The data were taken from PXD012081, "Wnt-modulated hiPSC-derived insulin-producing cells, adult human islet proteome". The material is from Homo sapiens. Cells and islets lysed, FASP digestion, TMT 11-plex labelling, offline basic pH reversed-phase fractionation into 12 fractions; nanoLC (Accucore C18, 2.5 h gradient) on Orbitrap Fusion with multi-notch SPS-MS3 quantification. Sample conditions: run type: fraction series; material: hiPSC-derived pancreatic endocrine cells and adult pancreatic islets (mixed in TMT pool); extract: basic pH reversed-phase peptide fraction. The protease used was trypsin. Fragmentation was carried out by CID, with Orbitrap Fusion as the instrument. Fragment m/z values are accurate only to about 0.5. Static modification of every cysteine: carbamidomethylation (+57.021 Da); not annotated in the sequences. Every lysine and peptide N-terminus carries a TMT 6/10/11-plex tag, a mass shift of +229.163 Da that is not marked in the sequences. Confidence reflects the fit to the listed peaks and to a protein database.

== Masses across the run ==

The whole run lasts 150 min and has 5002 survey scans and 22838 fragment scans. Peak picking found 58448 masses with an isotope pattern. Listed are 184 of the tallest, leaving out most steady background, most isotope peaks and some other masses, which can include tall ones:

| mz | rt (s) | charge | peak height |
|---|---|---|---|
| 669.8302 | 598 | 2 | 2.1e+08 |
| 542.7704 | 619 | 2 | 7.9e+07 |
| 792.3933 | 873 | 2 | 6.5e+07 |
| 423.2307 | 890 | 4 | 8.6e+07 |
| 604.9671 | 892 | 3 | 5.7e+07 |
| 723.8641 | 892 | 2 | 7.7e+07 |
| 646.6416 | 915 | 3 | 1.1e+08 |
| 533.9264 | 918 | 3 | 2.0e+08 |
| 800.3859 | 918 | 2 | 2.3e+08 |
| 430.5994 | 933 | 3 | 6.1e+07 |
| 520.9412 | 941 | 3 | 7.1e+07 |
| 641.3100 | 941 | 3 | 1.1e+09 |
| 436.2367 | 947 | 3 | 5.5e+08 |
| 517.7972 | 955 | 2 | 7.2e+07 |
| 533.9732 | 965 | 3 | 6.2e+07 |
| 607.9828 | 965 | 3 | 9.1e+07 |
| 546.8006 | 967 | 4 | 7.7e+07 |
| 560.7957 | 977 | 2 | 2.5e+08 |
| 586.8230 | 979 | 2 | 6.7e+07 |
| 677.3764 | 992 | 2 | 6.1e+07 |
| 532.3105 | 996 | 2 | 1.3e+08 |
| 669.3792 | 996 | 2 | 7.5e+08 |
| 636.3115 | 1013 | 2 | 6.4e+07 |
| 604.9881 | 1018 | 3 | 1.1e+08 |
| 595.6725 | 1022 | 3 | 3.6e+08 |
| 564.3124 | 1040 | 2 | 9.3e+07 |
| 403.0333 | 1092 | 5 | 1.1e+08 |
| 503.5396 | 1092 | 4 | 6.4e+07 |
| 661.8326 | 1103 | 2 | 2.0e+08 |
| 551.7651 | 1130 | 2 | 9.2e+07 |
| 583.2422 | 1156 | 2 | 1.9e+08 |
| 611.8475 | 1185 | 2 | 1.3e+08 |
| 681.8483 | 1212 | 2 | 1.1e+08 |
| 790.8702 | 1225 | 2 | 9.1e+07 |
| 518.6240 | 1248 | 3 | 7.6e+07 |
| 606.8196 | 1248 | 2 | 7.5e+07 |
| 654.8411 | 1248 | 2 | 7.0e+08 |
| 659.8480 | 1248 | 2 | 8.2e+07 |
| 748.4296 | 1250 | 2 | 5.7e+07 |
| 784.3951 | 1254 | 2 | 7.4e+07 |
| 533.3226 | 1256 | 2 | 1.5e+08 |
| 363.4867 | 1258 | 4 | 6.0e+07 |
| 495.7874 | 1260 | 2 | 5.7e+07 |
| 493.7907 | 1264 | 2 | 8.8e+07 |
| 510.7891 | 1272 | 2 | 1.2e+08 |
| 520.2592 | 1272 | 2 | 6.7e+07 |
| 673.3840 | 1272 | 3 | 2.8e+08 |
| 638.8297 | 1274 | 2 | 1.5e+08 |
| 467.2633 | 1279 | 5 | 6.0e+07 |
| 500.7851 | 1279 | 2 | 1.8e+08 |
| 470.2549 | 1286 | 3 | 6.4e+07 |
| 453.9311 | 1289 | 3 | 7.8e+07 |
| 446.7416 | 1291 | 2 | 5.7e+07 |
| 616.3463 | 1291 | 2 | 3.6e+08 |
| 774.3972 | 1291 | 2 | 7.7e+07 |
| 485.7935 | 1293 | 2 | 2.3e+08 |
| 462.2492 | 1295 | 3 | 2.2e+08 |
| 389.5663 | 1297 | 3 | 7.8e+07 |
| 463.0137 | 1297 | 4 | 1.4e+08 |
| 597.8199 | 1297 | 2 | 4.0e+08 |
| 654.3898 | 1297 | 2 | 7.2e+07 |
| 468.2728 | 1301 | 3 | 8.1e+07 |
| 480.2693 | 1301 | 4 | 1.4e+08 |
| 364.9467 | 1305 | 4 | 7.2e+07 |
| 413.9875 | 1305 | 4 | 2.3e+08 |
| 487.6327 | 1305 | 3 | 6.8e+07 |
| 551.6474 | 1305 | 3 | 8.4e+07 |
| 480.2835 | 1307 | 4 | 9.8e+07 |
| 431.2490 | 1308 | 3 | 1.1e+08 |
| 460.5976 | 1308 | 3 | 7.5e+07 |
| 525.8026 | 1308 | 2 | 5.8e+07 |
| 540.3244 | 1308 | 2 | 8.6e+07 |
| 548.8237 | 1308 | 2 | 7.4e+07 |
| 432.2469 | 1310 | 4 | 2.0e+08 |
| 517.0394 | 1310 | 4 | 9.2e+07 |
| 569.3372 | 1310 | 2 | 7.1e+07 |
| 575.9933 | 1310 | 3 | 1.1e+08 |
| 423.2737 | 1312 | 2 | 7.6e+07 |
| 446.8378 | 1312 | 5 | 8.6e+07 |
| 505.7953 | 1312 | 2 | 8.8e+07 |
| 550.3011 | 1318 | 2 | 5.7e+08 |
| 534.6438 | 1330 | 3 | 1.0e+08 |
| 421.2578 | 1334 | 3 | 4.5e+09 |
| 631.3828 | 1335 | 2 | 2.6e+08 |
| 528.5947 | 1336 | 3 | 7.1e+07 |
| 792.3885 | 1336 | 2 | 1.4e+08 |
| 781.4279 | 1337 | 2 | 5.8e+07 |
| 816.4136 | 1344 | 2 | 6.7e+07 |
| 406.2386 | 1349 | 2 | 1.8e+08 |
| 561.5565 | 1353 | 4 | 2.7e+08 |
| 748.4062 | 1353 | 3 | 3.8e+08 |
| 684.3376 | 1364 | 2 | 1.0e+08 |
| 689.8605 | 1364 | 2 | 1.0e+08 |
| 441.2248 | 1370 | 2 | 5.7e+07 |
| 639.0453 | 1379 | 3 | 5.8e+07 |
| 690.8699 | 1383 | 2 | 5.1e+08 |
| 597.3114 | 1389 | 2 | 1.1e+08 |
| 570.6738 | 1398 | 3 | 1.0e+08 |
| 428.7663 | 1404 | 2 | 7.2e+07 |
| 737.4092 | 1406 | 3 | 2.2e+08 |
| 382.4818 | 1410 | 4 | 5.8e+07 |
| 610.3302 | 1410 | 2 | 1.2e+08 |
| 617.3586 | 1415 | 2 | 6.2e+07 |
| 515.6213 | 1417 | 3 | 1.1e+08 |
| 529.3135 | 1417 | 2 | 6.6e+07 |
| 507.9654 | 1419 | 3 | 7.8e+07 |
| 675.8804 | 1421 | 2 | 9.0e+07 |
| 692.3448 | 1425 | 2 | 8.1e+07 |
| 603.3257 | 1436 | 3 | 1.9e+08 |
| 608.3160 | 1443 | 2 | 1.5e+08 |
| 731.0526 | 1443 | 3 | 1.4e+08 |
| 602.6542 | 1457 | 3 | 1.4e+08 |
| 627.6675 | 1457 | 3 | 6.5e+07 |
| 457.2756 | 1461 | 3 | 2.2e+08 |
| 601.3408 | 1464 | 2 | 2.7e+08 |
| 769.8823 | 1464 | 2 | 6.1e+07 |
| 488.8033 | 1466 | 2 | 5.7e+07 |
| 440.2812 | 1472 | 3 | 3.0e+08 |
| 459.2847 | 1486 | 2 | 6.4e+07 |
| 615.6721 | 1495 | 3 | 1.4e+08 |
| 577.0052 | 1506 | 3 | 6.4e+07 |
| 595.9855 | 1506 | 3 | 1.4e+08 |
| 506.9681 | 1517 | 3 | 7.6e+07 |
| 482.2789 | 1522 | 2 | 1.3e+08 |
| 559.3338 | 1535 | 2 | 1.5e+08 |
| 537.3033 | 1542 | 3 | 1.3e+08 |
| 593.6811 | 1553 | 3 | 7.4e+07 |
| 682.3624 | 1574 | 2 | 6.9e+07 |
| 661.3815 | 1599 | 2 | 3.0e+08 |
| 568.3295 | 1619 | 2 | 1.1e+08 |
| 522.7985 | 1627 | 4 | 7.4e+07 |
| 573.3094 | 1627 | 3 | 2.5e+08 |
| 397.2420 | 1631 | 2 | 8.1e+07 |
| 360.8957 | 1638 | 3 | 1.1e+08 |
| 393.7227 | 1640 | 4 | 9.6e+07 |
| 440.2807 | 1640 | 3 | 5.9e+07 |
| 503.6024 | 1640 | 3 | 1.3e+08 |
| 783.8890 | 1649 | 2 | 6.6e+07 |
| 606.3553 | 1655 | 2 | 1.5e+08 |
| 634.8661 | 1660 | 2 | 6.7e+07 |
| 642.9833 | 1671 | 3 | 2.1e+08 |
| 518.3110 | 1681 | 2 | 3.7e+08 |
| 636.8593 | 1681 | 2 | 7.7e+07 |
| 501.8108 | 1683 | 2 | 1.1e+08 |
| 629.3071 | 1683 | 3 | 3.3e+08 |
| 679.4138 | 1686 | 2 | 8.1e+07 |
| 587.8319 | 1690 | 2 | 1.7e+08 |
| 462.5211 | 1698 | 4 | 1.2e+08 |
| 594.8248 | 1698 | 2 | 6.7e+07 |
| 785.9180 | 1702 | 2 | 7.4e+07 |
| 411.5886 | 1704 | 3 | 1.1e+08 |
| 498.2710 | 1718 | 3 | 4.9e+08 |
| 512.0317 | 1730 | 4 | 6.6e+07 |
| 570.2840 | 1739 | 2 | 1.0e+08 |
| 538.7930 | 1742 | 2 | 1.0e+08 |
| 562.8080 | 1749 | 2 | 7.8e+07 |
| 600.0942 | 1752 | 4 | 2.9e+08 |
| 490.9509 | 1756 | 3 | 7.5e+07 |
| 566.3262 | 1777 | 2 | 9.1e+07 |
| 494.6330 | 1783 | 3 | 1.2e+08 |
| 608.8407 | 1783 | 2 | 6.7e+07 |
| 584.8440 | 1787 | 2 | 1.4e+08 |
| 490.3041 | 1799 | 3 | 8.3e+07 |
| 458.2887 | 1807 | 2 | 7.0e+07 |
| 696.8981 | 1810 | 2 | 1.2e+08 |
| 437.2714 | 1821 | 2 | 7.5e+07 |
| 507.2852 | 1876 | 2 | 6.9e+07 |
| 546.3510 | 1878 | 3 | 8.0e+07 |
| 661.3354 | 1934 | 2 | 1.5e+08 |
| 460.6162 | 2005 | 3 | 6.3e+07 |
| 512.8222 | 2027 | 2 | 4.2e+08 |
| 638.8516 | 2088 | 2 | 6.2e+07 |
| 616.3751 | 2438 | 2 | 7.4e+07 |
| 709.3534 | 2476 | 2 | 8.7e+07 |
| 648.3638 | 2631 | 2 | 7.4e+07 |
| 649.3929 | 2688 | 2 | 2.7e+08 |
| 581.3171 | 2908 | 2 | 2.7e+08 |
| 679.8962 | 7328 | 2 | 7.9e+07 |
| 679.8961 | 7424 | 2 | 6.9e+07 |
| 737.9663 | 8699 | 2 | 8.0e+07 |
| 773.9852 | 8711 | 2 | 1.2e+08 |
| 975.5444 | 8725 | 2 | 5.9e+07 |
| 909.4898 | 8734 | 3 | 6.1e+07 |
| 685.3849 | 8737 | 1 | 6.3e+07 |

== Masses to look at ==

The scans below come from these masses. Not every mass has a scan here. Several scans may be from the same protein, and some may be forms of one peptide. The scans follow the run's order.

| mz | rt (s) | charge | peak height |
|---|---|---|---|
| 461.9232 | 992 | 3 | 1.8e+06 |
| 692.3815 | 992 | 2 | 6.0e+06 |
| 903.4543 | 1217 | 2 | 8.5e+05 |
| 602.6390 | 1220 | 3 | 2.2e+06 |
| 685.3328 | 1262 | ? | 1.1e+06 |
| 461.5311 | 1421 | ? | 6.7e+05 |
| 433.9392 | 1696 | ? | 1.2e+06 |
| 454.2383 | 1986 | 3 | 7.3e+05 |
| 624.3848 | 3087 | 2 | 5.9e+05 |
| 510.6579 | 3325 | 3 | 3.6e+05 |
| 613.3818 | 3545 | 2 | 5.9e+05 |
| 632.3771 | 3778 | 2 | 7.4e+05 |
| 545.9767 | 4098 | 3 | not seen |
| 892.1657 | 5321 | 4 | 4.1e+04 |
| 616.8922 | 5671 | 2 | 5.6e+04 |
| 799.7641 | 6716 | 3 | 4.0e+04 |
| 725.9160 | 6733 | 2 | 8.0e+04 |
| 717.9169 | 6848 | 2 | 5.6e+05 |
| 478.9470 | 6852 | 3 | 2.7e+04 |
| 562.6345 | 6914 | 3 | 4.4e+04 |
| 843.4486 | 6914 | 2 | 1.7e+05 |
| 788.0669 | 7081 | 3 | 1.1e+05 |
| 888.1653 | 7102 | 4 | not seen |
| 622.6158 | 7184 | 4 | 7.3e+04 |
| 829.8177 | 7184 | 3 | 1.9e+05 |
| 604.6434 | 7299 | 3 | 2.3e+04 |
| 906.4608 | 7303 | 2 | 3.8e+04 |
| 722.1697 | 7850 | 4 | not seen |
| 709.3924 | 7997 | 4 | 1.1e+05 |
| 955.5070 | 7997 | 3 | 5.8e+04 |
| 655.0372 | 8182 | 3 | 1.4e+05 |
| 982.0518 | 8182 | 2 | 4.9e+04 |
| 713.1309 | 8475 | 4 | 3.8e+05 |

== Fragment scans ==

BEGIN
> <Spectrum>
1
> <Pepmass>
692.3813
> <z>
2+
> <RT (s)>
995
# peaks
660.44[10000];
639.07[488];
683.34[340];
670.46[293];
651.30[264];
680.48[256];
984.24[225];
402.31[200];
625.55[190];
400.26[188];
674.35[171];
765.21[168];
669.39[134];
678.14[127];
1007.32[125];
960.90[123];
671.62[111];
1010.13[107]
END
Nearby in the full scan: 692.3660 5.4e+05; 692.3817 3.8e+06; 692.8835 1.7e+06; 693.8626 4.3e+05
Ions assigned: precursor-H2O 2+ = 683.34
Candidates, best first:
1. M(ox)LESSSQK (confidence 90%)

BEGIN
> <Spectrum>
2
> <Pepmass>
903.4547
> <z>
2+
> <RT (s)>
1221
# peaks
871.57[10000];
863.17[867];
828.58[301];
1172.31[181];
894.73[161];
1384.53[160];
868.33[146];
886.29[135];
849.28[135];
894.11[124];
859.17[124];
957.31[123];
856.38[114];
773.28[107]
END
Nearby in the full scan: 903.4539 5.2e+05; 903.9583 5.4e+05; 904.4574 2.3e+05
Ions assigned: b5 = 849.28, y7-H2O = 868.33
Candidates, best first:
1. QM(ox)ENTALQNEVQR (confidence 90%)

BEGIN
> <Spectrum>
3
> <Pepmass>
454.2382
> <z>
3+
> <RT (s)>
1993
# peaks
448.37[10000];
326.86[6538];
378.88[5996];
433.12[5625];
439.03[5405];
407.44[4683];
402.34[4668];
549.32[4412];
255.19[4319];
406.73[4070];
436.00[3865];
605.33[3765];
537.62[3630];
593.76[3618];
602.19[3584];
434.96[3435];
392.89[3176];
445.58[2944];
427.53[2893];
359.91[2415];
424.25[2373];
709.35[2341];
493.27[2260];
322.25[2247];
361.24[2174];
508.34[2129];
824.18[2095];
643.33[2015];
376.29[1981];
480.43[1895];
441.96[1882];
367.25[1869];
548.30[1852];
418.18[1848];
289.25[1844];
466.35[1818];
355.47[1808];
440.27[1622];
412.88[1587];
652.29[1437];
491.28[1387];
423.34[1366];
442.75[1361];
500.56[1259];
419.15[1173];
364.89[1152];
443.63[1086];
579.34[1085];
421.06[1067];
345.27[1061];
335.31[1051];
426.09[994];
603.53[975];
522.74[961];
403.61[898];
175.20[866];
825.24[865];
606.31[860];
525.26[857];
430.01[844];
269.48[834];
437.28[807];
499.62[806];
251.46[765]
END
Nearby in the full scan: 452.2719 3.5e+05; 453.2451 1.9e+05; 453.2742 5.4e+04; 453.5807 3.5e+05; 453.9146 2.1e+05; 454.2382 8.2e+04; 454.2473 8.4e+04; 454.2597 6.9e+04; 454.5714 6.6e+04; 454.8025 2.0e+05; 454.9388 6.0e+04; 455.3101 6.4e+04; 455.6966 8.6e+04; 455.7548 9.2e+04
Ions assigned: y1 = 175.20, y2 = 289.25, y3 = 402.34, y4 = 549.32, y5 = 709.35, y5 2+ = 355.47, y6 2+ = 412.88, b1 = 367.25, b2 = 424.25, b4 = 652.29, b4 2+ = 326.86, b5 2+ = 406.73, b6 2+ = 480.43, b8 2+ = 593.76, precursor-H2O 3+ = 448.37
Candidates, best first:
1. HGIN(deam)CFINR (confidence 98%)

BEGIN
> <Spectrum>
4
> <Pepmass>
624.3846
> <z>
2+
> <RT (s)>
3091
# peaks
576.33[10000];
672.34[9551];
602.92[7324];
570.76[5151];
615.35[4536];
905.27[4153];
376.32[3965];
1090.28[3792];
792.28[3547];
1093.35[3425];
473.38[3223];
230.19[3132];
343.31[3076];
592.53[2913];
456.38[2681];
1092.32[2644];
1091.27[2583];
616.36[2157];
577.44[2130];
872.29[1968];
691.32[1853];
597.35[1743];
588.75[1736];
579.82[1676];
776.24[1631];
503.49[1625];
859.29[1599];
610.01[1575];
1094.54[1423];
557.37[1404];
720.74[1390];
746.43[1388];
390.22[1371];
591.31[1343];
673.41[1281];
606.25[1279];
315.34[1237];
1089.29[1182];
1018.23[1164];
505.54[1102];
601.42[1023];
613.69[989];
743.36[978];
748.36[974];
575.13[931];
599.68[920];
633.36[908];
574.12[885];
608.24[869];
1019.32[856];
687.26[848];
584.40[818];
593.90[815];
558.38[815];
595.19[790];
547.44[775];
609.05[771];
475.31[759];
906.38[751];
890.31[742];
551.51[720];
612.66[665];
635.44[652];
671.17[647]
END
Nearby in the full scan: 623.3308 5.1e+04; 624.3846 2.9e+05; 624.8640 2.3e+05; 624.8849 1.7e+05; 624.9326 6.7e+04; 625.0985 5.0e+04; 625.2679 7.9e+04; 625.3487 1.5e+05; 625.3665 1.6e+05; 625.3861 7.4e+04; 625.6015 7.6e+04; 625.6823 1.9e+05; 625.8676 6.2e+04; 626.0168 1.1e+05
Ions assigned: y1 = 376.32, y3 = 576.33, y4 = 691.32, y5 = 792.28, y6 = 905.27, b1 = 343.31, b2 = 456.38, b3 = 557.37, b4 = 672.34, b5 = 743.36, b6 = 872.29, a1 = 315.34, precursor-H2O 2+ = 615.35, y3 13C = 577.44, b4 13C = 673.41, y6 13C = 906.38
Candidates, best first:
1. LLTDAEK (confidence 99%)

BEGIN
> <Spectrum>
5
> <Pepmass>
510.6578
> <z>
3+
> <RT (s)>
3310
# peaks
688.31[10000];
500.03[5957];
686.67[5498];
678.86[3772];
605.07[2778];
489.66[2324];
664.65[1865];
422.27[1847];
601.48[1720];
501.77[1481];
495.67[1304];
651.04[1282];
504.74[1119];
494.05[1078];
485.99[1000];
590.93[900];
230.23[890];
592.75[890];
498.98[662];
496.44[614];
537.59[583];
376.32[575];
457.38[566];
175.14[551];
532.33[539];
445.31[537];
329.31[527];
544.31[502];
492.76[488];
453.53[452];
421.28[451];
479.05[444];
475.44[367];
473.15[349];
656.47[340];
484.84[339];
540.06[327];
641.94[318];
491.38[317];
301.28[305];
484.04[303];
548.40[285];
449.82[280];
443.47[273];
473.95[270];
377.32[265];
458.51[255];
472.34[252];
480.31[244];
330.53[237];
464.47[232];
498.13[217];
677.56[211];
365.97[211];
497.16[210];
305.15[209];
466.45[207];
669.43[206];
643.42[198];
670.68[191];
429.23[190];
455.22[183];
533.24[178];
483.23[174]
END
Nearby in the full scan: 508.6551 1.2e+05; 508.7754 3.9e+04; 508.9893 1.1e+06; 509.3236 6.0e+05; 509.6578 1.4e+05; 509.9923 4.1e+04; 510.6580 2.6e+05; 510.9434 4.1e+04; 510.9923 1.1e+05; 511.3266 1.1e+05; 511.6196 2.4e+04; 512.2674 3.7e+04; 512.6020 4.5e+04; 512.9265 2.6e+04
Ions assigned: y1 = 175.14, y4 = 532.33, y6 2+ = 494.05, y8 2+ = 601.48, b1 = 329.31, b2 = 457.38, b3 = 544.31, b5 2+ = 500.03, b7 2+ = 605.07, b8 2+ = 678.86, a1 = 301.28, precursor-H2O 3+ = 504.74, y4 13C = 533.24
Candidates, best first:
1. VQSPKPLFR (confidence 99%)

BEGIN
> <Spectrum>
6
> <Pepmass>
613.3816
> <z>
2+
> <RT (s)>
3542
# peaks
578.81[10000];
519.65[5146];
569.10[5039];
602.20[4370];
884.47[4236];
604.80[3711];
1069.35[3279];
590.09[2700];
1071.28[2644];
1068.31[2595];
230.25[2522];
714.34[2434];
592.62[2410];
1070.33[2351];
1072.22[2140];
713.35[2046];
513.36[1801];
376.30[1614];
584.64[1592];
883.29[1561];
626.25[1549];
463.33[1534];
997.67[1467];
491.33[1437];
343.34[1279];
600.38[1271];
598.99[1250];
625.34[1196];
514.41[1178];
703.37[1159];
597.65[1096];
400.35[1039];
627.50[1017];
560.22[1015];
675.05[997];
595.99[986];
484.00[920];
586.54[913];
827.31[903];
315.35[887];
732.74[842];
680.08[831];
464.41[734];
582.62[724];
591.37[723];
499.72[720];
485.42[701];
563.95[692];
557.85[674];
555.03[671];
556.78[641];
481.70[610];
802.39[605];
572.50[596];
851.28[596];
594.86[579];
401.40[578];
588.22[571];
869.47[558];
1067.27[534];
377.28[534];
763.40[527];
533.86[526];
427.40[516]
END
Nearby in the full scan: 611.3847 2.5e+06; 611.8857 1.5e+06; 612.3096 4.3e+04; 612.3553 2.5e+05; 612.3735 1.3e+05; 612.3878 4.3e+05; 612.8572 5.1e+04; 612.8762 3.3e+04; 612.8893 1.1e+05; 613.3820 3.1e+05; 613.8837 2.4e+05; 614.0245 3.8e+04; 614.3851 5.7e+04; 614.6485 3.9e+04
Ions assigned: y1 = 376.30, y2 = 463.33, y3 = 626.25, y4 = 713.35, y6 = 883.29, b1 = 343.34, b2 = 400.35, b3 = 513.36, b4 = 600.38, b5 = 763.40, a1 = 315.35, a3 = 485.42, precursor-H2O 2+ = 604.80, y1 13C = 377.28
Candidates, best first:
1. LGLSYSK (confidence 90%)

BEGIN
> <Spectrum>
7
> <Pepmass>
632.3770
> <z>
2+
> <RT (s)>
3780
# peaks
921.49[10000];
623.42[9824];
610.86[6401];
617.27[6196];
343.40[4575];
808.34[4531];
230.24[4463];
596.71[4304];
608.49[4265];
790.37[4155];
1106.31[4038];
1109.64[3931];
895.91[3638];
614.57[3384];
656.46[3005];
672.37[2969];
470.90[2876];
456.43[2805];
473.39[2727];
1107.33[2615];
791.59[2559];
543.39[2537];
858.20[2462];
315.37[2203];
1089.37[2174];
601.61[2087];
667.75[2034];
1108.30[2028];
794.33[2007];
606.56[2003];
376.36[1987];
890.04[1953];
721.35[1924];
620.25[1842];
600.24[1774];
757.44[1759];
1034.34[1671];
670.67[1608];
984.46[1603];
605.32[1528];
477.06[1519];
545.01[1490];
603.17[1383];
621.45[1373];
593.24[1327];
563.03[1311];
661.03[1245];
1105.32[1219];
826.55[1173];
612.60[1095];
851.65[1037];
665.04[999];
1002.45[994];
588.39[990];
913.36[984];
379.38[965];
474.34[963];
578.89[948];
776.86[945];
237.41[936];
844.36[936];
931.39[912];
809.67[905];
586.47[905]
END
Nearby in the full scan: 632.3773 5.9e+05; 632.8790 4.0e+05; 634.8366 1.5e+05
Ions assigned: y6 = 608.49, y7 = 721.35, y8 = 808.34, y9 = 921.49, b1 = 343.40, b2 = 456.43, b3 = 543.39, b4 = 656.46, b5 = 757.44, b6 = 844.36, b7 = 931.39, b8 = 1002.45, b6-H2O = 826.55, a1 = 315.37, precursor-H2O 2+ = 623.42
Candidates, best first:
1. ILSLTSSASR (confidence 99%)

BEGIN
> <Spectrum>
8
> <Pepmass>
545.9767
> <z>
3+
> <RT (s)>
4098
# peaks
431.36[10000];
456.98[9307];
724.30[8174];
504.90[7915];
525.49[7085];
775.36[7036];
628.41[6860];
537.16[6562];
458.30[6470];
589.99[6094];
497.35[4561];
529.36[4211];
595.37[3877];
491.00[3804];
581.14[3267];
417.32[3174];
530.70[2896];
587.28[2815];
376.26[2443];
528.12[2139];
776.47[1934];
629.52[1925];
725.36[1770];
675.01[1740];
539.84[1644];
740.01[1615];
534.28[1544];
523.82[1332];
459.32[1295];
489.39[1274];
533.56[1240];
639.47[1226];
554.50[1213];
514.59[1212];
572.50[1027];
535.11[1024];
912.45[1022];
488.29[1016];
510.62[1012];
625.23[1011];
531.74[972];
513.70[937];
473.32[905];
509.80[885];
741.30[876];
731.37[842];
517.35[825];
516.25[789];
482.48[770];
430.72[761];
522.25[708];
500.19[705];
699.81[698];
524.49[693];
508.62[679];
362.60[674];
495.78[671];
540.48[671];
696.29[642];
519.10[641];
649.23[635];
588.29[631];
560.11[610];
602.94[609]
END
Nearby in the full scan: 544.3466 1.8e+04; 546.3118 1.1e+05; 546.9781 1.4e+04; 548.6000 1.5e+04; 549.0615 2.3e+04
Ions assigned: y5 = 529.36, y6 = 628.41, y7 = 775.36, y8 = 912.45, y8 2+ = 456.98, y9 2+ = 525.49, b3 = 587.28, b4 = 724.30, b4 2+ = 362.60, b5 2+ = 431.36, b6 2+ = 504.90, b7 2+ = 554.50, b9 2+ = 639.47, b10 2+ = 675.01, b11 2+ = 731.37, b6-H2O 2+ = 495.78, y4 or b2 = 458.30, y10 2+ or b8 2+ = 589.99, b3 13C = 588.29, y6 13C = 629.52, b4 13C = 725.36, y7 13C = 776.47
Candidates, best first:
1. IDEHHFVAVALR (confidence 99%)

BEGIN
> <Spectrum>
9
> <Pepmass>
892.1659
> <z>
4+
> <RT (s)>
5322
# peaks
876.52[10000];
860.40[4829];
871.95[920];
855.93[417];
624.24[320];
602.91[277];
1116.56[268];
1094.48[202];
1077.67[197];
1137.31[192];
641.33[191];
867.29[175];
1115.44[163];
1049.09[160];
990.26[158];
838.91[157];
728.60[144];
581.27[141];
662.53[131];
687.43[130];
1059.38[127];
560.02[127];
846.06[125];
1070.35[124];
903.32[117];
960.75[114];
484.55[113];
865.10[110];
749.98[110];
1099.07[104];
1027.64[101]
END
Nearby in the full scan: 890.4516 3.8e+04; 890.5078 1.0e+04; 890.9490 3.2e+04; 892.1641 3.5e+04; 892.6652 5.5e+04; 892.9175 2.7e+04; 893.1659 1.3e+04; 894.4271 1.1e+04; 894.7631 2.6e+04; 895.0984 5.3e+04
Ions assigned: y15 3+ = 624.24
Candidates, best first:
1. QLSESESSLEM(ox)DDERYFNEM(ox)SAQGLRPR (confidence 90%)

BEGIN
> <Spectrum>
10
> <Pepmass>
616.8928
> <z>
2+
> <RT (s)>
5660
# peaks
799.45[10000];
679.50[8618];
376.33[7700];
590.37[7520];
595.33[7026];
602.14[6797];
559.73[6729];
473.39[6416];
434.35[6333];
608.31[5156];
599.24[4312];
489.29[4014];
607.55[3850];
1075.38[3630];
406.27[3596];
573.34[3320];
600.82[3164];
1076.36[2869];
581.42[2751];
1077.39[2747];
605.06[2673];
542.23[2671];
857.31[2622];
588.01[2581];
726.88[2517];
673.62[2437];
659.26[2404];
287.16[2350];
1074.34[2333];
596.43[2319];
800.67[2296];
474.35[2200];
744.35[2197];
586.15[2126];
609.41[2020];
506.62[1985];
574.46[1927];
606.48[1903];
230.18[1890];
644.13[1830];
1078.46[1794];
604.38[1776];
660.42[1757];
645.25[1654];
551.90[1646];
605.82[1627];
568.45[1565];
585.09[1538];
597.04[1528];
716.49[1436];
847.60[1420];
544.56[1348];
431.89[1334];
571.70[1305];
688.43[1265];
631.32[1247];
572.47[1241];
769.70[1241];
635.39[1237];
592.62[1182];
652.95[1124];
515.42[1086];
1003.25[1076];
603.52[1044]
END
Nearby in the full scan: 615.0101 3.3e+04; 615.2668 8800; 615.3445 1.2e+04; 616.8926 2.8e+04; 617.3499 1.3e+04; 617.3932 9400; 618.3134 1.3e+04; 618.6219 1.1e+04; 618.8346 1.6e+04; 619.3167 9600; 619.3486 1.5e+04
Ions assigned: y1 = 376.33, y2 = 489.29, y5 = 799.45, b1 = 287.16, b2 = 434.35, b5 = 744.35, b6 = 857.31, a2 = 406.27, precursor-H2O 2+ = 607.55
Candidates, best first:
1. GFPNVLK (confidence 95%)

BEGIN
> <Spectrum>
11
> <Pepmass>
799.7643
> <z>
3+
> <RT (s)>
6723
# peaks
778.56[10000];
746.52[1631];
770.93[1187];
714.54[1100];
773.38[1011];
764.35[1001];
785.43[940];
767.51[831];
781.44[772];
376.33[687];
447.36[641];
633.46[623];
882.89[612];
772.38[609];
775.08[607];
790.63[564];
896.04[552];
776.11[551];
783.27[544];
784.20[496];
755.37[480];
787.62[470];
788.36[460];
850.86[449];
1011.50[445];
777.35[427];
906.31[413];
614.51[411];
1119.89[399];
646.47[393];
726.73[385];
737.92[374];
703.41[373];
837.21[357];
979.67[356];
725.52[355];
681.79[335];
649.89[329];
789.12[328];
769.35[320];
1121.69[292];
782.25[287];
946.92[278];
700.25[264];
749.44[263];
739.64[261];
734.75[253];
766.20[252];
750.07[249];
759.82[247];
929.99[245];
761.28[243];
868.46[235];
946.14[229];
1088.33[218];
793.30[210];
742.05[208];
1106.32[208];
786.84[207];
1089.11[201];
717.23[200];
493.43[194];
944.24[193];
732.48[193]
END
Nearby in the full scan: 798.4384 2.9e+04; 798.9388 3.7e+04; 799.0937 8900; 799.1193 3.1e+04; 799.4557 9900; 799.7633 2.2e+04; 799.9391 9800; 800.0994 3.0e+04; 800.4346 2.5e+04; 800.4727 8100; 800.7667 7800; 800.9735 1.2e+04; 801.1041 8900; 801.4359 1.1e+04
Ions assigned: y1 = 376.33, y2 = 447.36, y3 = 633.46, b9 2+ = 746.52
Candidates, best first:
1. M(ox)EKGEIEAELCWAK (confidence 99%)

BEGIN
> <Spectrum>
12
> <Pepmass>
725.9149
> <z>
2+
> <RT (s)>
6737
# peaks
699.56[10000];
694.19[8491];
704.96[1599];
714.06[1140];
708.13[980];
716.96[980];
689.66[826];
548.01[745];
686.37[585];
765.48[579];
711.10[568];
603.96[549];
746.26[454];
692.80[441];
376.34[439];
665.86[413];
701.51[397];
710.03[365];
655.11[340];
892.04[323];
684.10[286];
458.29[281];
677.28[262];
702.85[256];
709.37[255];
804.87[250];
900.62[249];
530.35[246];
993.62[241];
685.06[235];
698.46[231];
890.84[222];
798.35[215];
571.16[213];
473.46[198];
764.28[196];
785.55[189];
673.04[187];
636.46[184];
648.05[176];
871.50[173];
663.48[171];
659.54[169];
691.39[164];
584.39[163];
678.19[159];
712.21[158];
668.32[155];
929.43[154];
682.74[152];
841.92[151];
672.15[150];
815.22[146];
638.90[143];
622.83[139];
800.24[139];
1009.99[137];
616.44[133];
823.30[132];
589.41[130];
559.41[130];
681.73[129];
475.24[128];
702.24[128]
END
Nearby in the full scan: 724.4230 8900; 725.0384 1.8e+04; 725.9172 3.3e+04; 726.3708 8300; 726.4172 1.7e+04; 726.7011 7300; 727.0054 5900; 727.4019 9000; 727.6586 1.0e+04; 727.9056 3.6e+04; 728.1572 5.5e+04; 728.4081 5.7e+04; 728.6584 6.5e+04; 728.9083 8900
Ions assigned: y1 = 376.34, y4 = 765.48, y6 = 993.62, b2 = 458.29, b4 = 686.37, a6 = 900.62, precursor-H2O 2+ = 716.96
Candidates, best first:
1. IDLDELM(ox)K (confidence 90%)

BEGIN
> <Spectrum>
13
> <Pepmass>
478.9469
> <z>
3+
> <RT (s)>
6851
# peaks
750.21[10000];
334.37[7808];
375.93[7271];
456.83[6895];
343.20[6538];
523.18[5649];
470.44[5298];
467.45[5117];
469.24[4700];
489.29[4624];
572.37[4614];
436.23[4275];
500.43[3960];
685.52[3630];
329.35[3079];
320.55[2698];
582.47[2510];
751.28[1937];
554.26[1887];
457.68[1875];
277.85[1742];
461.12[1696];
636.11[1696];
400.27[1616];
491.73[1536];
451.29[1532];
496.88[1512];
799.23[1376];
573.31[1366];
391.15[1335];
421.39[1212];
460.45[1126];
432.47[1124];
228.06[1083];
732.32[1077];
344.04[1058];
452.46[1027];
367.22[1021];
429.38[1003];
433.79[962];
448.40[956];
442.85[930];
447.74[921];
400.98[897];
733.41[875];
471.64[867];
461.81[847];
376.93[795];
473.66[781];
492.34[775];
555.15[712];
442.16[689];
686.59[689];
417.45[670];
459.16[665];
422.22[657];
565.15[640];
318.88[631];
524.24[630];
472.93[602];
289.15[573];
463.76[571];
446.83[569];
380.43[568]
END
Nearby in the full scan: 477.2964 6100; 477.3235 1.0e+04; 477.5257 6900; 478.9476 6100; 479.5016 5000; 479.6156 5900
Ions assigned: y2 = 289.15, y3 = 436.23, y4 = 523.18, y5 = 636.11, y5 2+ = 318.88, y6 = 750.21, y6 2+ = 375.93, y7 2+ = 432.47, b1 = 343.20, b3 = 572.37, b4 = 685.52, b5 2+ = 400.27, b6 2+ = 456.83, b7 2+ = 500.43, b3-H2O = 554.26, y4 13C = 524.24, b3-H2O 13C = 555.15, b3 13C = 573.31, b4 13C = 686.59, y6 13C = 751.28
Candidates, best first:
1. LQTINLSFNR (confidence 99%)

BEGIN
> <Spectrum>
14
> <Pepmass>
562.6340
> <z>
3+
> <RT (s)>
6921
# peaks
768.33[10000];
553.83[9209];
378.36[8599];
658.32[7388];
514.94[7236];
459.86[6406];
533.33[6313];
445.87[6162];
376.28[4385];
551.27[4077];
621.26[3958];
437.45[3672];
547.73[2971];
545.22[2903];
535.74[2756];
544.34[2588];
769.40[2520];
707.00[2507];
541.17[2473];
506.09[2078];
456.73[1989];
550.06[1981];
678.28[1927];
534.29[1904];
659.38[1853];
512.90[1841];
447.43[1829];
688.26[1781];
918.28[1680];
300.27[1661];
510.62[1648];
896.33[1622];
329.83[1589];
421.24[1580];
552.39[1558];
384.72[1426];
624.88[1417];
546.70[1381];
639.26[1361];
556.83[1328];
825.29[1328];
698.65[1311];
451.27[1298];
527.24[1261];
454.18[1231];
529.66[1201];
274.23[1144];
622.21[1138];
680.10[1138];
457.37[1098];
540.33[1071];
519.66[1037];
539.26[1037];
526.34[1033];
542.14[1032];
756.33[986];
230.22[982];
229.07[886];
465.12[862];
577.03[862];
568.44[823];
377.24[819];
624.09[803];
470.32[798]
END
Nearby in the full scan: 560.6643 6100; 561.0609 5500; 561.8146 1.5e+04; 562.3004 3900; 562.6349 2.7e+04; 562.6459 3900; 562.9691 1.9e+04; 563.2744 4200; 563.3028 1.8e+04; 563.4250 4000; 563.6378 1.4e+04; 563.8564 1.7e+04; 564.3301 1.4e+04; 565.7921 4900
Ions assigned: y2 = 274.23, y3 = 421.24, y4 = 534.29, y5 = 621.26, y6 = 768.33, y6 2+ = 384.72, y8 2+ = 514.94, b3 = 544.34, b4 = 658.32, b5 2+ = 378.36, b6 2+ = 459.86, b7 2+ = 533.33, b8 2+ = 577.03, b10 2+ = 707.00, b11 2+ = 756.33, b3-NH3 = 527.24, b2 or y7-H2O 2+ = 457.37, precursor-H2O 3+ = 556.83, y5 13C = 622.21, b4 13C = 659.38, y6 13C = 769.40
Candidates, best first:
1. INSNPYFSLM(ox)VR (confidence 99%)

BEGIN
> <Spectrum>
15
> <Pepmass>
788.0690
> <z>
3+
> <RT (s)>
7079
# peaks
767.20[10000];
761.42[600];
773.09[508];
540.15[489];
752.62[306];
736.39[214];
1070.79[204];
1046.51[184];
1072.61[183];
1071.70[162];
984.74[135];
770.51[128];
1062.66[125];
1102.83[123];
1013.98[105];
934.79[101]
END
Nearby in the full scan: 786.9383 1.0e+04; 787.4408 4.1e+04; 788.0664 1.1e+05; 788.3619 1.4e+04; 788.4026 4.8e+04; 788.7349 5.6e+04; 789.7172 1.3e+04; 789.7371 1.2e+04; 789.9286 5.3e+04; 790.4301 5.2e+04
Ions assigned: y6 = 736.39, y8 2+ = 540.15, y13 2+ = 761.42, y13-H2O 2+ = 752.62
Candidates, best first:
1. TVM(ox)YTAVGSEWRPFGYPR (confidence 60%)

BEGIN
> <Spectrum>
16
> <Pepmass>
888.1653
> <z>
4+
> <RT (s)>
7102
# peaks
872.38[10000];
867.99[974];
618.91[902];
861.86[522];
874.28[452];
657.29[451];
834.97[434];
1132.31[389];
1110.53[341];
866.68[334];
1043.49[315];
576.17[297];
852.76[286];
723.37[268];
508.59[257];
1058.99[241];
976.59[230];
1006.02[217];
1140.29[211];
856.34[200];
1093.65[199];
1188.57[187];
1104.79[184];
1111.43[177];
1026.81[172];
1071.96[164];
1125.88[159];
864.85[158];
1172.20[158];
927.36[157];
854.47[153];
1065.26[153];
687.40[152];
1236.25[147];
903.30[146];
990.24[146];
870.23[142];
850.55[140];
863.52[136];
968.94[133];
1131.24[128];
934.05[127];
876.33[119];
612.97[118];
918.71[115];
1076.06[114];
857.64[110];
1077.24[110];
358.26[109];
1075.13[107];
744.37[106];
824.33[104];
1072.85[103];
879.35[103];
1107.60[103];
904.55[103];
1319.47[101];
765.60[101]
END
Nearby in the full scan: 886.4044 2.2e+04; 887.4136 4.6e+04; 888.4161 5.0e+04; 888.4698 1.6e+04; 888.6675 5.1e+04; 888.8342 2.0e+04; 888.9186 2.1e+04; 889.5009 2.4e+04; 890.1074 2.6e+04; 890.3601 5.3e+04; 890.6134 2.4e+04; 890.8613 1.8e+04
Ions assigned: y9 2+ = 508.59, y15 3+ = 618.91, y16 3+ = 657.29, y8-H2O = 866.68
Candidates, best first:
1. QLSESESSLEM(ox)DDERYFNEMSAQGLRPR (confidence 75%)
2. QLSESESSLEMDDERYFNEM(ox)SAQGLRPR (confidence 10%)
The fragments leave the site open.

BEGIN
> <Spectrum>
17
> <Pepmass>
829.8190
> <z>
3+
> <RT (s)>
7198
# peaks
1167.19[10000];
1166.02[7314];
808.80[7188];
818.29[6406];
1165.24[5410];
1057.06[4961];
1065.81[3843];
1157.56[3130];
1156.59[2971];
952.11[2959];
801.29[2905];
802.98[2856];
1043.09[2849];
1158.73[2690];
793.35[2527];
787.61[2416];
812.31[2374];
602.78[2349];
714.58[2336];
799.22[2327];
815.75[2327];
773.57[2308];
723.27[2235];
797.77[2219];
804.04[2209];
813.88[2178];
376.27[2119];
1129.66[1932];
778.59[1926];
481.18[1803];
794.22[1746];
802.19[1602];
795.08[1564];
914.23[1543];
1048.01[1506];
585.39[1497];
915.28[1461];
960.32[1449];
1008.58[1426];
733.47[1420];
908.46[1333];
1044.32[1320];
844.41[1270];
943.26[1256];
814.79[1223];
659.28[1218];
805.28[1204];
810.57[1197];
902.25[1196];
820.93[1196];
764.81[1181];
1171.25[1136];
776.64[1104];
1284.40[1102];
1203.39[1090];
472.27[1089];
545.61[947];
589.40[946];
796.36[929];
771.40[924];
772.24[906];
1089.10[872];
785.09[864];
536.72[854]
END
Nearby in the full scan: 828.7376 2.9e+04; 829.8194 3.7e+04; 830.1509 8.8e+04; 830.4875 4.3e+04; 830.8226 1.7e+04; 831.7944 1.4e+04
Ions assigned: y1 = 376.27, y2 = 733.47, y7 2+ = 659.28, y8 2+ = 723.27, y9 2+ = 787.61, y10 2+ = 844.41, y11 2+ = 908.46, y12 2+ = 952.11, y13 2+ = 1008.58, y14 2+ = 1065.81, b2 = 472.27, b3 = 585.39, b5 = 801.29, b14 2+ = 1057.06, b5 13C = 802.19
Candidates, best first:
1. QNLSELEQLNENLKK (confidence 99%)

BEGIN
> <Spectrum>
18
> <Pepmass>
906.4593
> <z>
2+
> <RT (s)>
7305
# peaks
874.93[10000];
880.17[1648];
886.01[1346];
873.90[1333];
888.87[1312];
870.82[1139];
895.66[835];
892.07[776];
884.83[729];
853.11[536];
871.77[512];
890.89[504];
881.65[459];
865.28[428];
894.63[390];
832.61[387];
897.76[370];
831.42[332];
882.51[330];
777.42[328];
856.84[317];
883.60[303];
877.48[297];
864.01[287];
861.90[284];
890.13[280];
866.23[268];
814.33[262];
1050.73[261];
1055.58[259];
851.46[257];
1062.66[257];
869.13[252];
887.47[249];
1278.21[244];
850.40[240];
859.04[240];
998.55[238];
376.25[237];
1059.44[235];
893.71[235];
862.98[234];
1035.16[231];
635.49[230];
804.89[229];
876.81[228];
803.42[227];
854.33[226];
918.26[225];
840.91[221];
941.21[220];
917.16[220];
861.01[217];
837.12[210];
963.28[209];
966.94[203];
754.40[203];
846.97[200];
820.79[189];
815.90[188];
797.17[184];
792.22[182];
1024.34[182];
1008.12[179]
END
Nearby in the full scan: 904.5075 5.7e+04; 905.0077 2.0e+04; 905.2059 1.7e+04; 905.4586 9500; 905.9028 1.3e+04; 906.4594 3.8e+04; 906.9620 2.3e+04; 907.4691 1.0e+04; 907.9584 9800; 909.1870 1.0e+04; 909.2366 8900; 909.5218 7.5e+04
Ions assigned: y1 = 376.25, b3 = 635.49, b5 = 895.66, b5-H2O = 877.48
Candidates, best first:
1. YLEM(ox)IYSMCK (confidence 90%)

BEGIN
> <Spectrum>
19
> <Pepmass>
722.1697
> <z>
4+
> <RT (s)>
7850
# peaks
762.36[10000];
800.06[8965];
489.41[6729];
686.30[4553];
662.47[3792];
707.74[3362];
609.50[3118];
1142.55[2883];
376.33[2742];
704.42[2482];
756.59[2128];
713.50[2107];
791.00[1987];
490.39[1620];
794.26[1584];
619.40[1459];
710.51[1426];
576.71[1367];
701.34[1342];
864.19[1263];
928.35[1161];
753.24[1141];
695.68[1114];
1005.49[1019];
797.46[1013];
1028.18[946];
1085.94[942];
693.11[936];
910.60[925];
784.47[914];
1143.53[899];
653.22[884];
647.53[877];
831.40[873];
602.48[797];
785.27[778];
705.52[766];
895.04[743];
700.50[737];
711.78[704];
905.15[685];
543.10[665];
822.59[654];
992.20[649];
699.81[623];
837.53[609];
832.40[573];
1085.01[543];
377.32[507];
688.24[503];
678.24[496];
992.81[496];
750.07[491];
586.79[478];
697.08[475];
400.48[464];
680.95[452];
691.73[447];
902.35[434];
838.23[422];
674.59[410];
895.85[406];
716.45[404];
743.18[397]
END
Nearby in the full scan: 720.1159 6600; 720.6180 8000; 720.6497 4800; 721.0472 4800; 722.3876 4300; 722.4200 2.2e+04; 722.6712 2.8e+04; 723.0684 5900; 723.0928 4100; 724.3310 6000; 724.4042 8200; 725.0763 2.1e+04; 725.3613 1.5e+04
Ions assigned: y1 = 376.33, y2 = 489.41, y3 = 602.48, y4 = 716.45, y5 = 831.40, b2 = 700.50, b3 2+ = 400.48, b11 2+ = 864.19, b11 3+ = 576.71, b12 2+ = 928.35, b12 3+ = 619.40, b13 2+ = 992.81, b13 3+ = 662.47, b14 2+ = 1028.18, b15 2+ = 1085.94, b16 3+ = 762.36, b16 2+ or y8-NH3 = 1142.55, y1 13C = 377.32, y2 13C = 490.39, y5 13C = 832.40
Candidates, best first:
1. KLVVADREEVEQEADNILK (confidence 99%)

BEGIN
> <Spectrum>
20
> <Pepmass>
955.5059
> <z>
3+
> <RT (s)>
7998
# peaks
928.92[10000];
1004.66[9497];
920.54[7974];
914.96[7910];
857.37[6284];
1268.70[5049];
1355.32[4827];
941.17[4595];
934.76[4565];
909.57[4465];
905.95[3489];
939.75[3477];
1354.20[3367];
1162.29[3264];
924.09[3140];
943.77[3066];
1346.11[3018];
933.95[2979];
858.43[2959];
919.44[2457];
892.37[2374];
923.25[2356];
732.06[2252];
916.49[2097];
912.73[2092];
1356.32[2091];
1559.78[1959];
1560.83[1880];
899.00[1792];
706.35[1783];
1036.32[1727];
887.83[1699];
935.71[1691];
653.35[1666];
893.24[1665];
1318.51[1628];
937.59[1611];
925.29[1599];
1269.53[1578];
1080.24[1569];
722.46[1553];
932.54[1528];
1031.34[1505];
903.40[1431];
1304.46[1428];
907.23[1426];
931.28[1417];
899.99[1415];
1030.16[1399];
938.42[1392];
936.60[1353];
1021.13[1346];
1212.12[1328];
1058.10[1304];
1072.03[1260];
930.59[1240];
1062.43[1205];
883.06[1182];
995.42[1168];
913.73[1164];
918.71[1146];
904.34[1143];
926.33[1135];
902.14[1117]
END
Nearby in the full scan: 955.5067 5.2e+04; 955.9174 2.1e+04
Ions assigned: none
Candidates, best first: unassigned

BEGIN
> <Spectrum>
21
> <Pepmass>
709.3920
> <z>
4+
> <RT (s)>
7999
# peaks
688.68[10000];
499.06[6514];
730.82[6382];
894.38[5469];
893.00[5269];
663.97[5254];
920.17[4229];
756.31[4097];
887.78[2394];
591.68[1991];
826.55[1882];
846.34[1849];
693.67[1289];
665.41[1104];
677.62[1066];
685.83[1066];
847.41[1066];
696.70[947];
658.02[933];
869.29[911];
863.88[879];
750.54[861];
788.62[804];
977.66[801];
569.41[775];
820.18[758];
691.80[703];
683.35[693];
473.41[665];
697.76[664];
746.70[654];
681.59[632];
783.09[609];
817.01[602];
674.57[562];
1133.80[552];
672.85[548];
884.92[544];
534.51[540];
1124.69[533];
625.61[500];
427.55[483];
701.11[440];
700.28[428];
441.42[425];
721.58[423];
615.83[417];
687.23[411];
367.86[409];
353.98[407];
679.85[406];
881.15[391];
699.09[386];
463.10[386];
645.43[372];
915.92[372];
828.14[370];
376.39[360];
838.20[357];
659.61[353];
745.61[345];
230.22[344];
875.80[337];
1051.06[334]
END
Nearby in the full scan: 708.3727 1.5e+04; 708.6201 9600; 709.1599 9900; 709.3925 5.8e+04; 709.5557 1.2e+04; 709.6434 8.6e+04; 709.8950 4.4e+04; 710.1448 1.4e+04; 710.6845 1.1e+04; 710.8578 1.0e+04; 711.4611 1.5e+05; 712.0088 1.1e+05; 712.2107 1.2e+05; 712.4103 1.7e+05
Ions assigned: y5 = 569.41, y6 = 683.35, y7 = 846.34, y10 2+ = 688.68, y14 2+ = 920.17, y15 2+ = 977.66, y16 2+ = 1051.06, b2 2+ = 367.86, b3 2+ = 441.42, b4 2+ = 499.06, b6 2+ = 591.68, b8 2+ = 730.82, b11 3+ = 663.97, b13 2+ = 1133.80, b13 3+ = 756.31, b14 3+ = 788.62, b15 3+ = 826.55, b16 3+ = 863.88, b17 3+ = 887.78, y6-H2O = 665.41, y7 13C = 847.41
Candidates, best first:
1. KFFDANYDGKDYNPLLAR (confidence 99%)

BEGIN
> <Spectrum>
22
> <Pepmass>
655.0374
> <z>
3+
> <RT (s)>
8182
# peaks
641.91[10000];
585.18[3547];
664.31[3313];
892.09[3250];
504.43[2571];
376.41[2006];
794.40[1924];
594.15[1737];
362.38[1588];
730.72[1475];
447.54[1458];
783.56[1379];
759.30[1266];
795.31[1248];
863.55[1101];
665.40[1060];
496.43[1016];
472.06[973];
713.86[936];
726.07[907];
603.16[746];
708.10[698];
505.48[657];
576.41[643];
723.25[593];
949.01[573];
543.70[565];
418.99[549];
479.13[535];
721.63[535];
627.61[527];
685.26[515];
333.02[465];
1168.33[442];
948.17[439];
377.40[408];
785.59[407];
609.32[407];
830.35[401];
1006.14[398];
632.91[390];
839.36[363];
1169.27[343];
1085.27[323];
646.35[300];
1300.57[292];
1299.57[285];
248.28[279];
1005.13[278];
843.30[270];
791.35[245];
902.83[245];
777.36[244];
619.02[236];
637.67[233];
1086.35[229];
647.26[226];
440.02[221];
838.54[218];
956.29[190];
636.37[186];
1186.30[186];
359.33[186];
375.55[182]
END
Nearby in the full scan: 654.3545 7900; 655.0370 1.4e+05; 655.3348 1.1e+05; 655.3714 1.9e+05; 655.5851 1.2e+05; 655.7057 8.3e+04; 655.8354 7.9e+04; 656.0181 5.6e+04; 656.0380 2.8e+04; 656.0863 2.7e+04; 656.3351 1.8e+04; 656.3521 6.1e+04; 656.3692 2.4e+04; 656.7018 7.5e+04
Ions assigned: y1 = 376.41, y2 = 447.54, y4 = 664.31, y4 2+ = 333.02, y6 2+ = 440.02, b7 2+ = 479.13, b9 2+ = 594.15, b11 2+ = 730.72, b9-H2O 2+ = 585.18, b11-H2O 2+ = 721.63, b13-H2O 2+ = 785.59, y3 or y7 2+ = 504.43, b12 2+ or y12-H2O 2+ = 759.30, b13 2+ or y13-H2O 2+ = 794.40, y1 13C = 377.40, y4 13C = 665.40
Candidates, best first:
1. QALVSDLETICGAK (confidence 99%)

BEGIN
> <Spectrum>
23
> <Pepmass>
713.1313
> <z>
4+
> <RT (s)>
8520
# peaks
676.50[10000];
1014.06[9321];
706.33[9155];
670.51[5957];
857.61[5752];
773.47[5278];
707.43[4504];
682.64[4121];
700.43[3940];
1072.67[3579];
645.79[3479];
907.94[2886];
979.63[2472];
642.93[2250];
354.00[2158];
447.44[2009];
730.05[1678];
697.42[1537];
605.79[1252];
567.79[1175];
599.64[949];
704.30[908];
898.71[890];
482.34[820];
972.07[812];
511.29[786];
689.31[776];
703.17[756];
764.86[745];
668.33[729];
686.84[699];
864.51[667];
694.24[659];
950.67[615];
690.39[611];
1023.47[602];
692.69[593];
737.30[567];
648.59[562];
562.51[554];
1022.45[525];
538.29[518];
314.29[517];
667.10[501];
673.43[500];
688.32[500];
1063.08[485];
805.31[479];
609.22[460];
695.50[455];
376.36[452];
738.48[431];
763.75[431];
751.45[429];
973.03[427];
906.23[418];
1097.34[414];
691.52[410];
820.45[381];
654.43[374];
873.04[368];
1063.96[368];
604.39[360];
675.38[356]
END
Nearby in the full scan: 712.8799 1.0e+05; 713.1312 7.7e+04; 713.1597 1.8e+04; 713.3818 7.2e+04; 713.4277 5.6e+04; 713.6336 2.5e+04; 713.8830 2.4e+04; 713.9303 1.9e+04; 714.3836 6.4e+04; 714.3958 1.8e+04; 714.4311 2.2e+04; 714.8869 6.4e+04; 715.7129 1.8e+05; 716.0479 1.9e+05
Ions assigned: y4 = 538.29, y5 = 609.22, y6 = 706.33, y6 2+ = 354.00, y7 = 805.31, b8 2+ = 567.79, b9 2+ = 645.79, b11 2+ = 730.05, b12 2+ = 773.47, b14 2+ = 857.61, b15 2+ = 907.94, b18 2+ = 1072.67, y6-NH3 = 689.31, b17-H2O 2+ = 1014.06, y6 13C = 707.43
Candidates, best first:
1. VN(deam)VTVDYIRPASPATETVPAFSER (confidence 80%)
2. VNVTVDYIR(cit)PASPATETVPAFSER (confidence 5%)
The fragments leave the site open.

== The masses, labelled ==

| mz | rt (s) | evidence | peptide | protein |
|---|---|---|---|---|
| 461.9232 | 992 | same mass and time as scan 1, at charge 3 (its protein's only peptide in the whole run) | M(ox)LESSSQK | EMC4 (rests on one peptide) |
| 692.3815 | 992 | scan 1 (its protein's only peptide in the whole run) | M(ox)LESSSQK | EMC4 (rests on one peptide) |
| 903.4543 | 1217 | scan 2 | QM(ox)ENTALQNEVQR | TRIP11 |
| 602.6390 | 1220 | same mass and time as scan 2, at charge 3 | QM(ox)ENTALQNEVQR | TRIP11 |
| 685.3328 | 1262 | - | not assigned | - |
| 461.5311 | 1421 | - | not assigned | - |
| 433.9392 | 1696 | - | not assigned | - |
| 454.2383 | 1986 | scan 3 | HGIN(deam)CFINR | CCT2 |
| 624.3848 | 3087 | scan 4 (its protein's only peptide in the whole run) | LLTDAEK | SOX3 (rests on one peptide) |
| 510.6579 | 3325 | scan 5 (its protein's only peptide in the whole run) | VQSPKPLFR | PCYOX1L (rests on one peptide) |
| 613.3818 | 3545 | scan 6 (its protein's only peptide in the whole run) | LGLSYSK | HPS6 (rests on one peptide) |
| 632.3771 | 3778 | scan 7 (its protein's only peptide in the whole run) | ILSLTSSASR | FANCE (rests on one peptide) |
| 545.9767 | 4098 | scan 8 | IDEHHFVAVALR | AASDHPPT |
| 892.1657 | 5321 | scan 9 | QLSESESSLEM(ox)DDERYFNEM(ox)SAQGLRPR | CCDC6 |
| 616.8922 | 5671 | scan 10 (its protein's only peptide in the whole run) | GFPNVLK | MPV17L2 (rests on one peptide) |
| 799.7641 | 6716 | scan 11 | M(ox)EKGEIEAELCWAK | TRIP11 |
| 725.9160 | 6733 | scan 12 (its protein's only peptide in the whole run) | IDLDELM(ox)K | ARB2A (rests on one peptide) |
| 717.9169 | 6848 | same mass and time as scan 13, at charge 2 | LQTINLSFNR | LRRC40 |
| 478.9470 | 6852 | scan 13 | LQTINLSFNR | LRRC40 |
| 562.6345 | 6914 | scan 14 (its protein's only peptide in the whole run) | INSNPYFSLM(ox)VR | PCDHGB6 (rests on one peptide) |
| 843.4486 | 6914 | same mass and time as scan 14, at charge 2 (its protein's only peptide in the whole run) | INSNPYFSLM(ox)VR | PCDHGB6 (rests on one peptide) |
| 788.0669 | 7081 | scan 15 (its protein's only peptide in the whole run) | TVM(ox)YTAVGSEWRPFGYPR (uncertain) | BCS1L, if the peptide is right (rests on one peptide) |
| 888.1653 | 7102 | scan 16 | QLSESESSLEM(ox)DDERYFNEMSAQGLRPR (site uncertain) | CCDC6 |
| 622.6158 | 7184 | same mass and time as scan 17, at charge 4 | QNLSELEQLNENLKK | TRIP11 |
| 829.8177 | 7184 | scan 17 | QNLSELEQLNENLKK | TRIP11 |
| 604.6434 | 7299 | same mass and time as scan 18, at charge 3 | YLEM(ox)IYSMCK | IPO7 |
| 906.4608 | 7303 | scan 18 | YLEM(ox)IYSMCK | IPO7 |
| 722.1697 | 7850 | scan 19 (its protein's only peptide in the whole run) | KLVVADREEVEQEADNILK | DPH5 (rests on one peptide) |
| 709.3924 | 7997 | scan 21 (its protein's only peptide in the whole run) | KFFDANYDGKDYNPLLAR | MAPRE3 (rests on one peptide) |
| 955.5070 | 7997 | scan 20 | not assigned | - |
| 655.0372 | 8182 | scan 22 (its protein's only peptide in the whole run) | QALVSDLETICGAK | TRIM3 (rests on one peptide) |
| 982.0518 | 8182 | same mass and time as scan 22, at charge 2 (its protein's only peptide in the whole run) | QALVSDLETICGAK | TRIM3 (rests on one peptide) |
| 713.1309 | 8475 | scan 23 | VN(deam)VTVDYIRPASPATETVPAFSER (site uncertain) | SND1 |

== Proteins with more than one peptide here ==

- Scans 2, 11 and 17: 3 peptides of Thyroid receptor-interacting protein 11 (TRIP11, Q15643). These scans cover residues 656-670, 716-729 and 1557-1569 of its 1979 residues.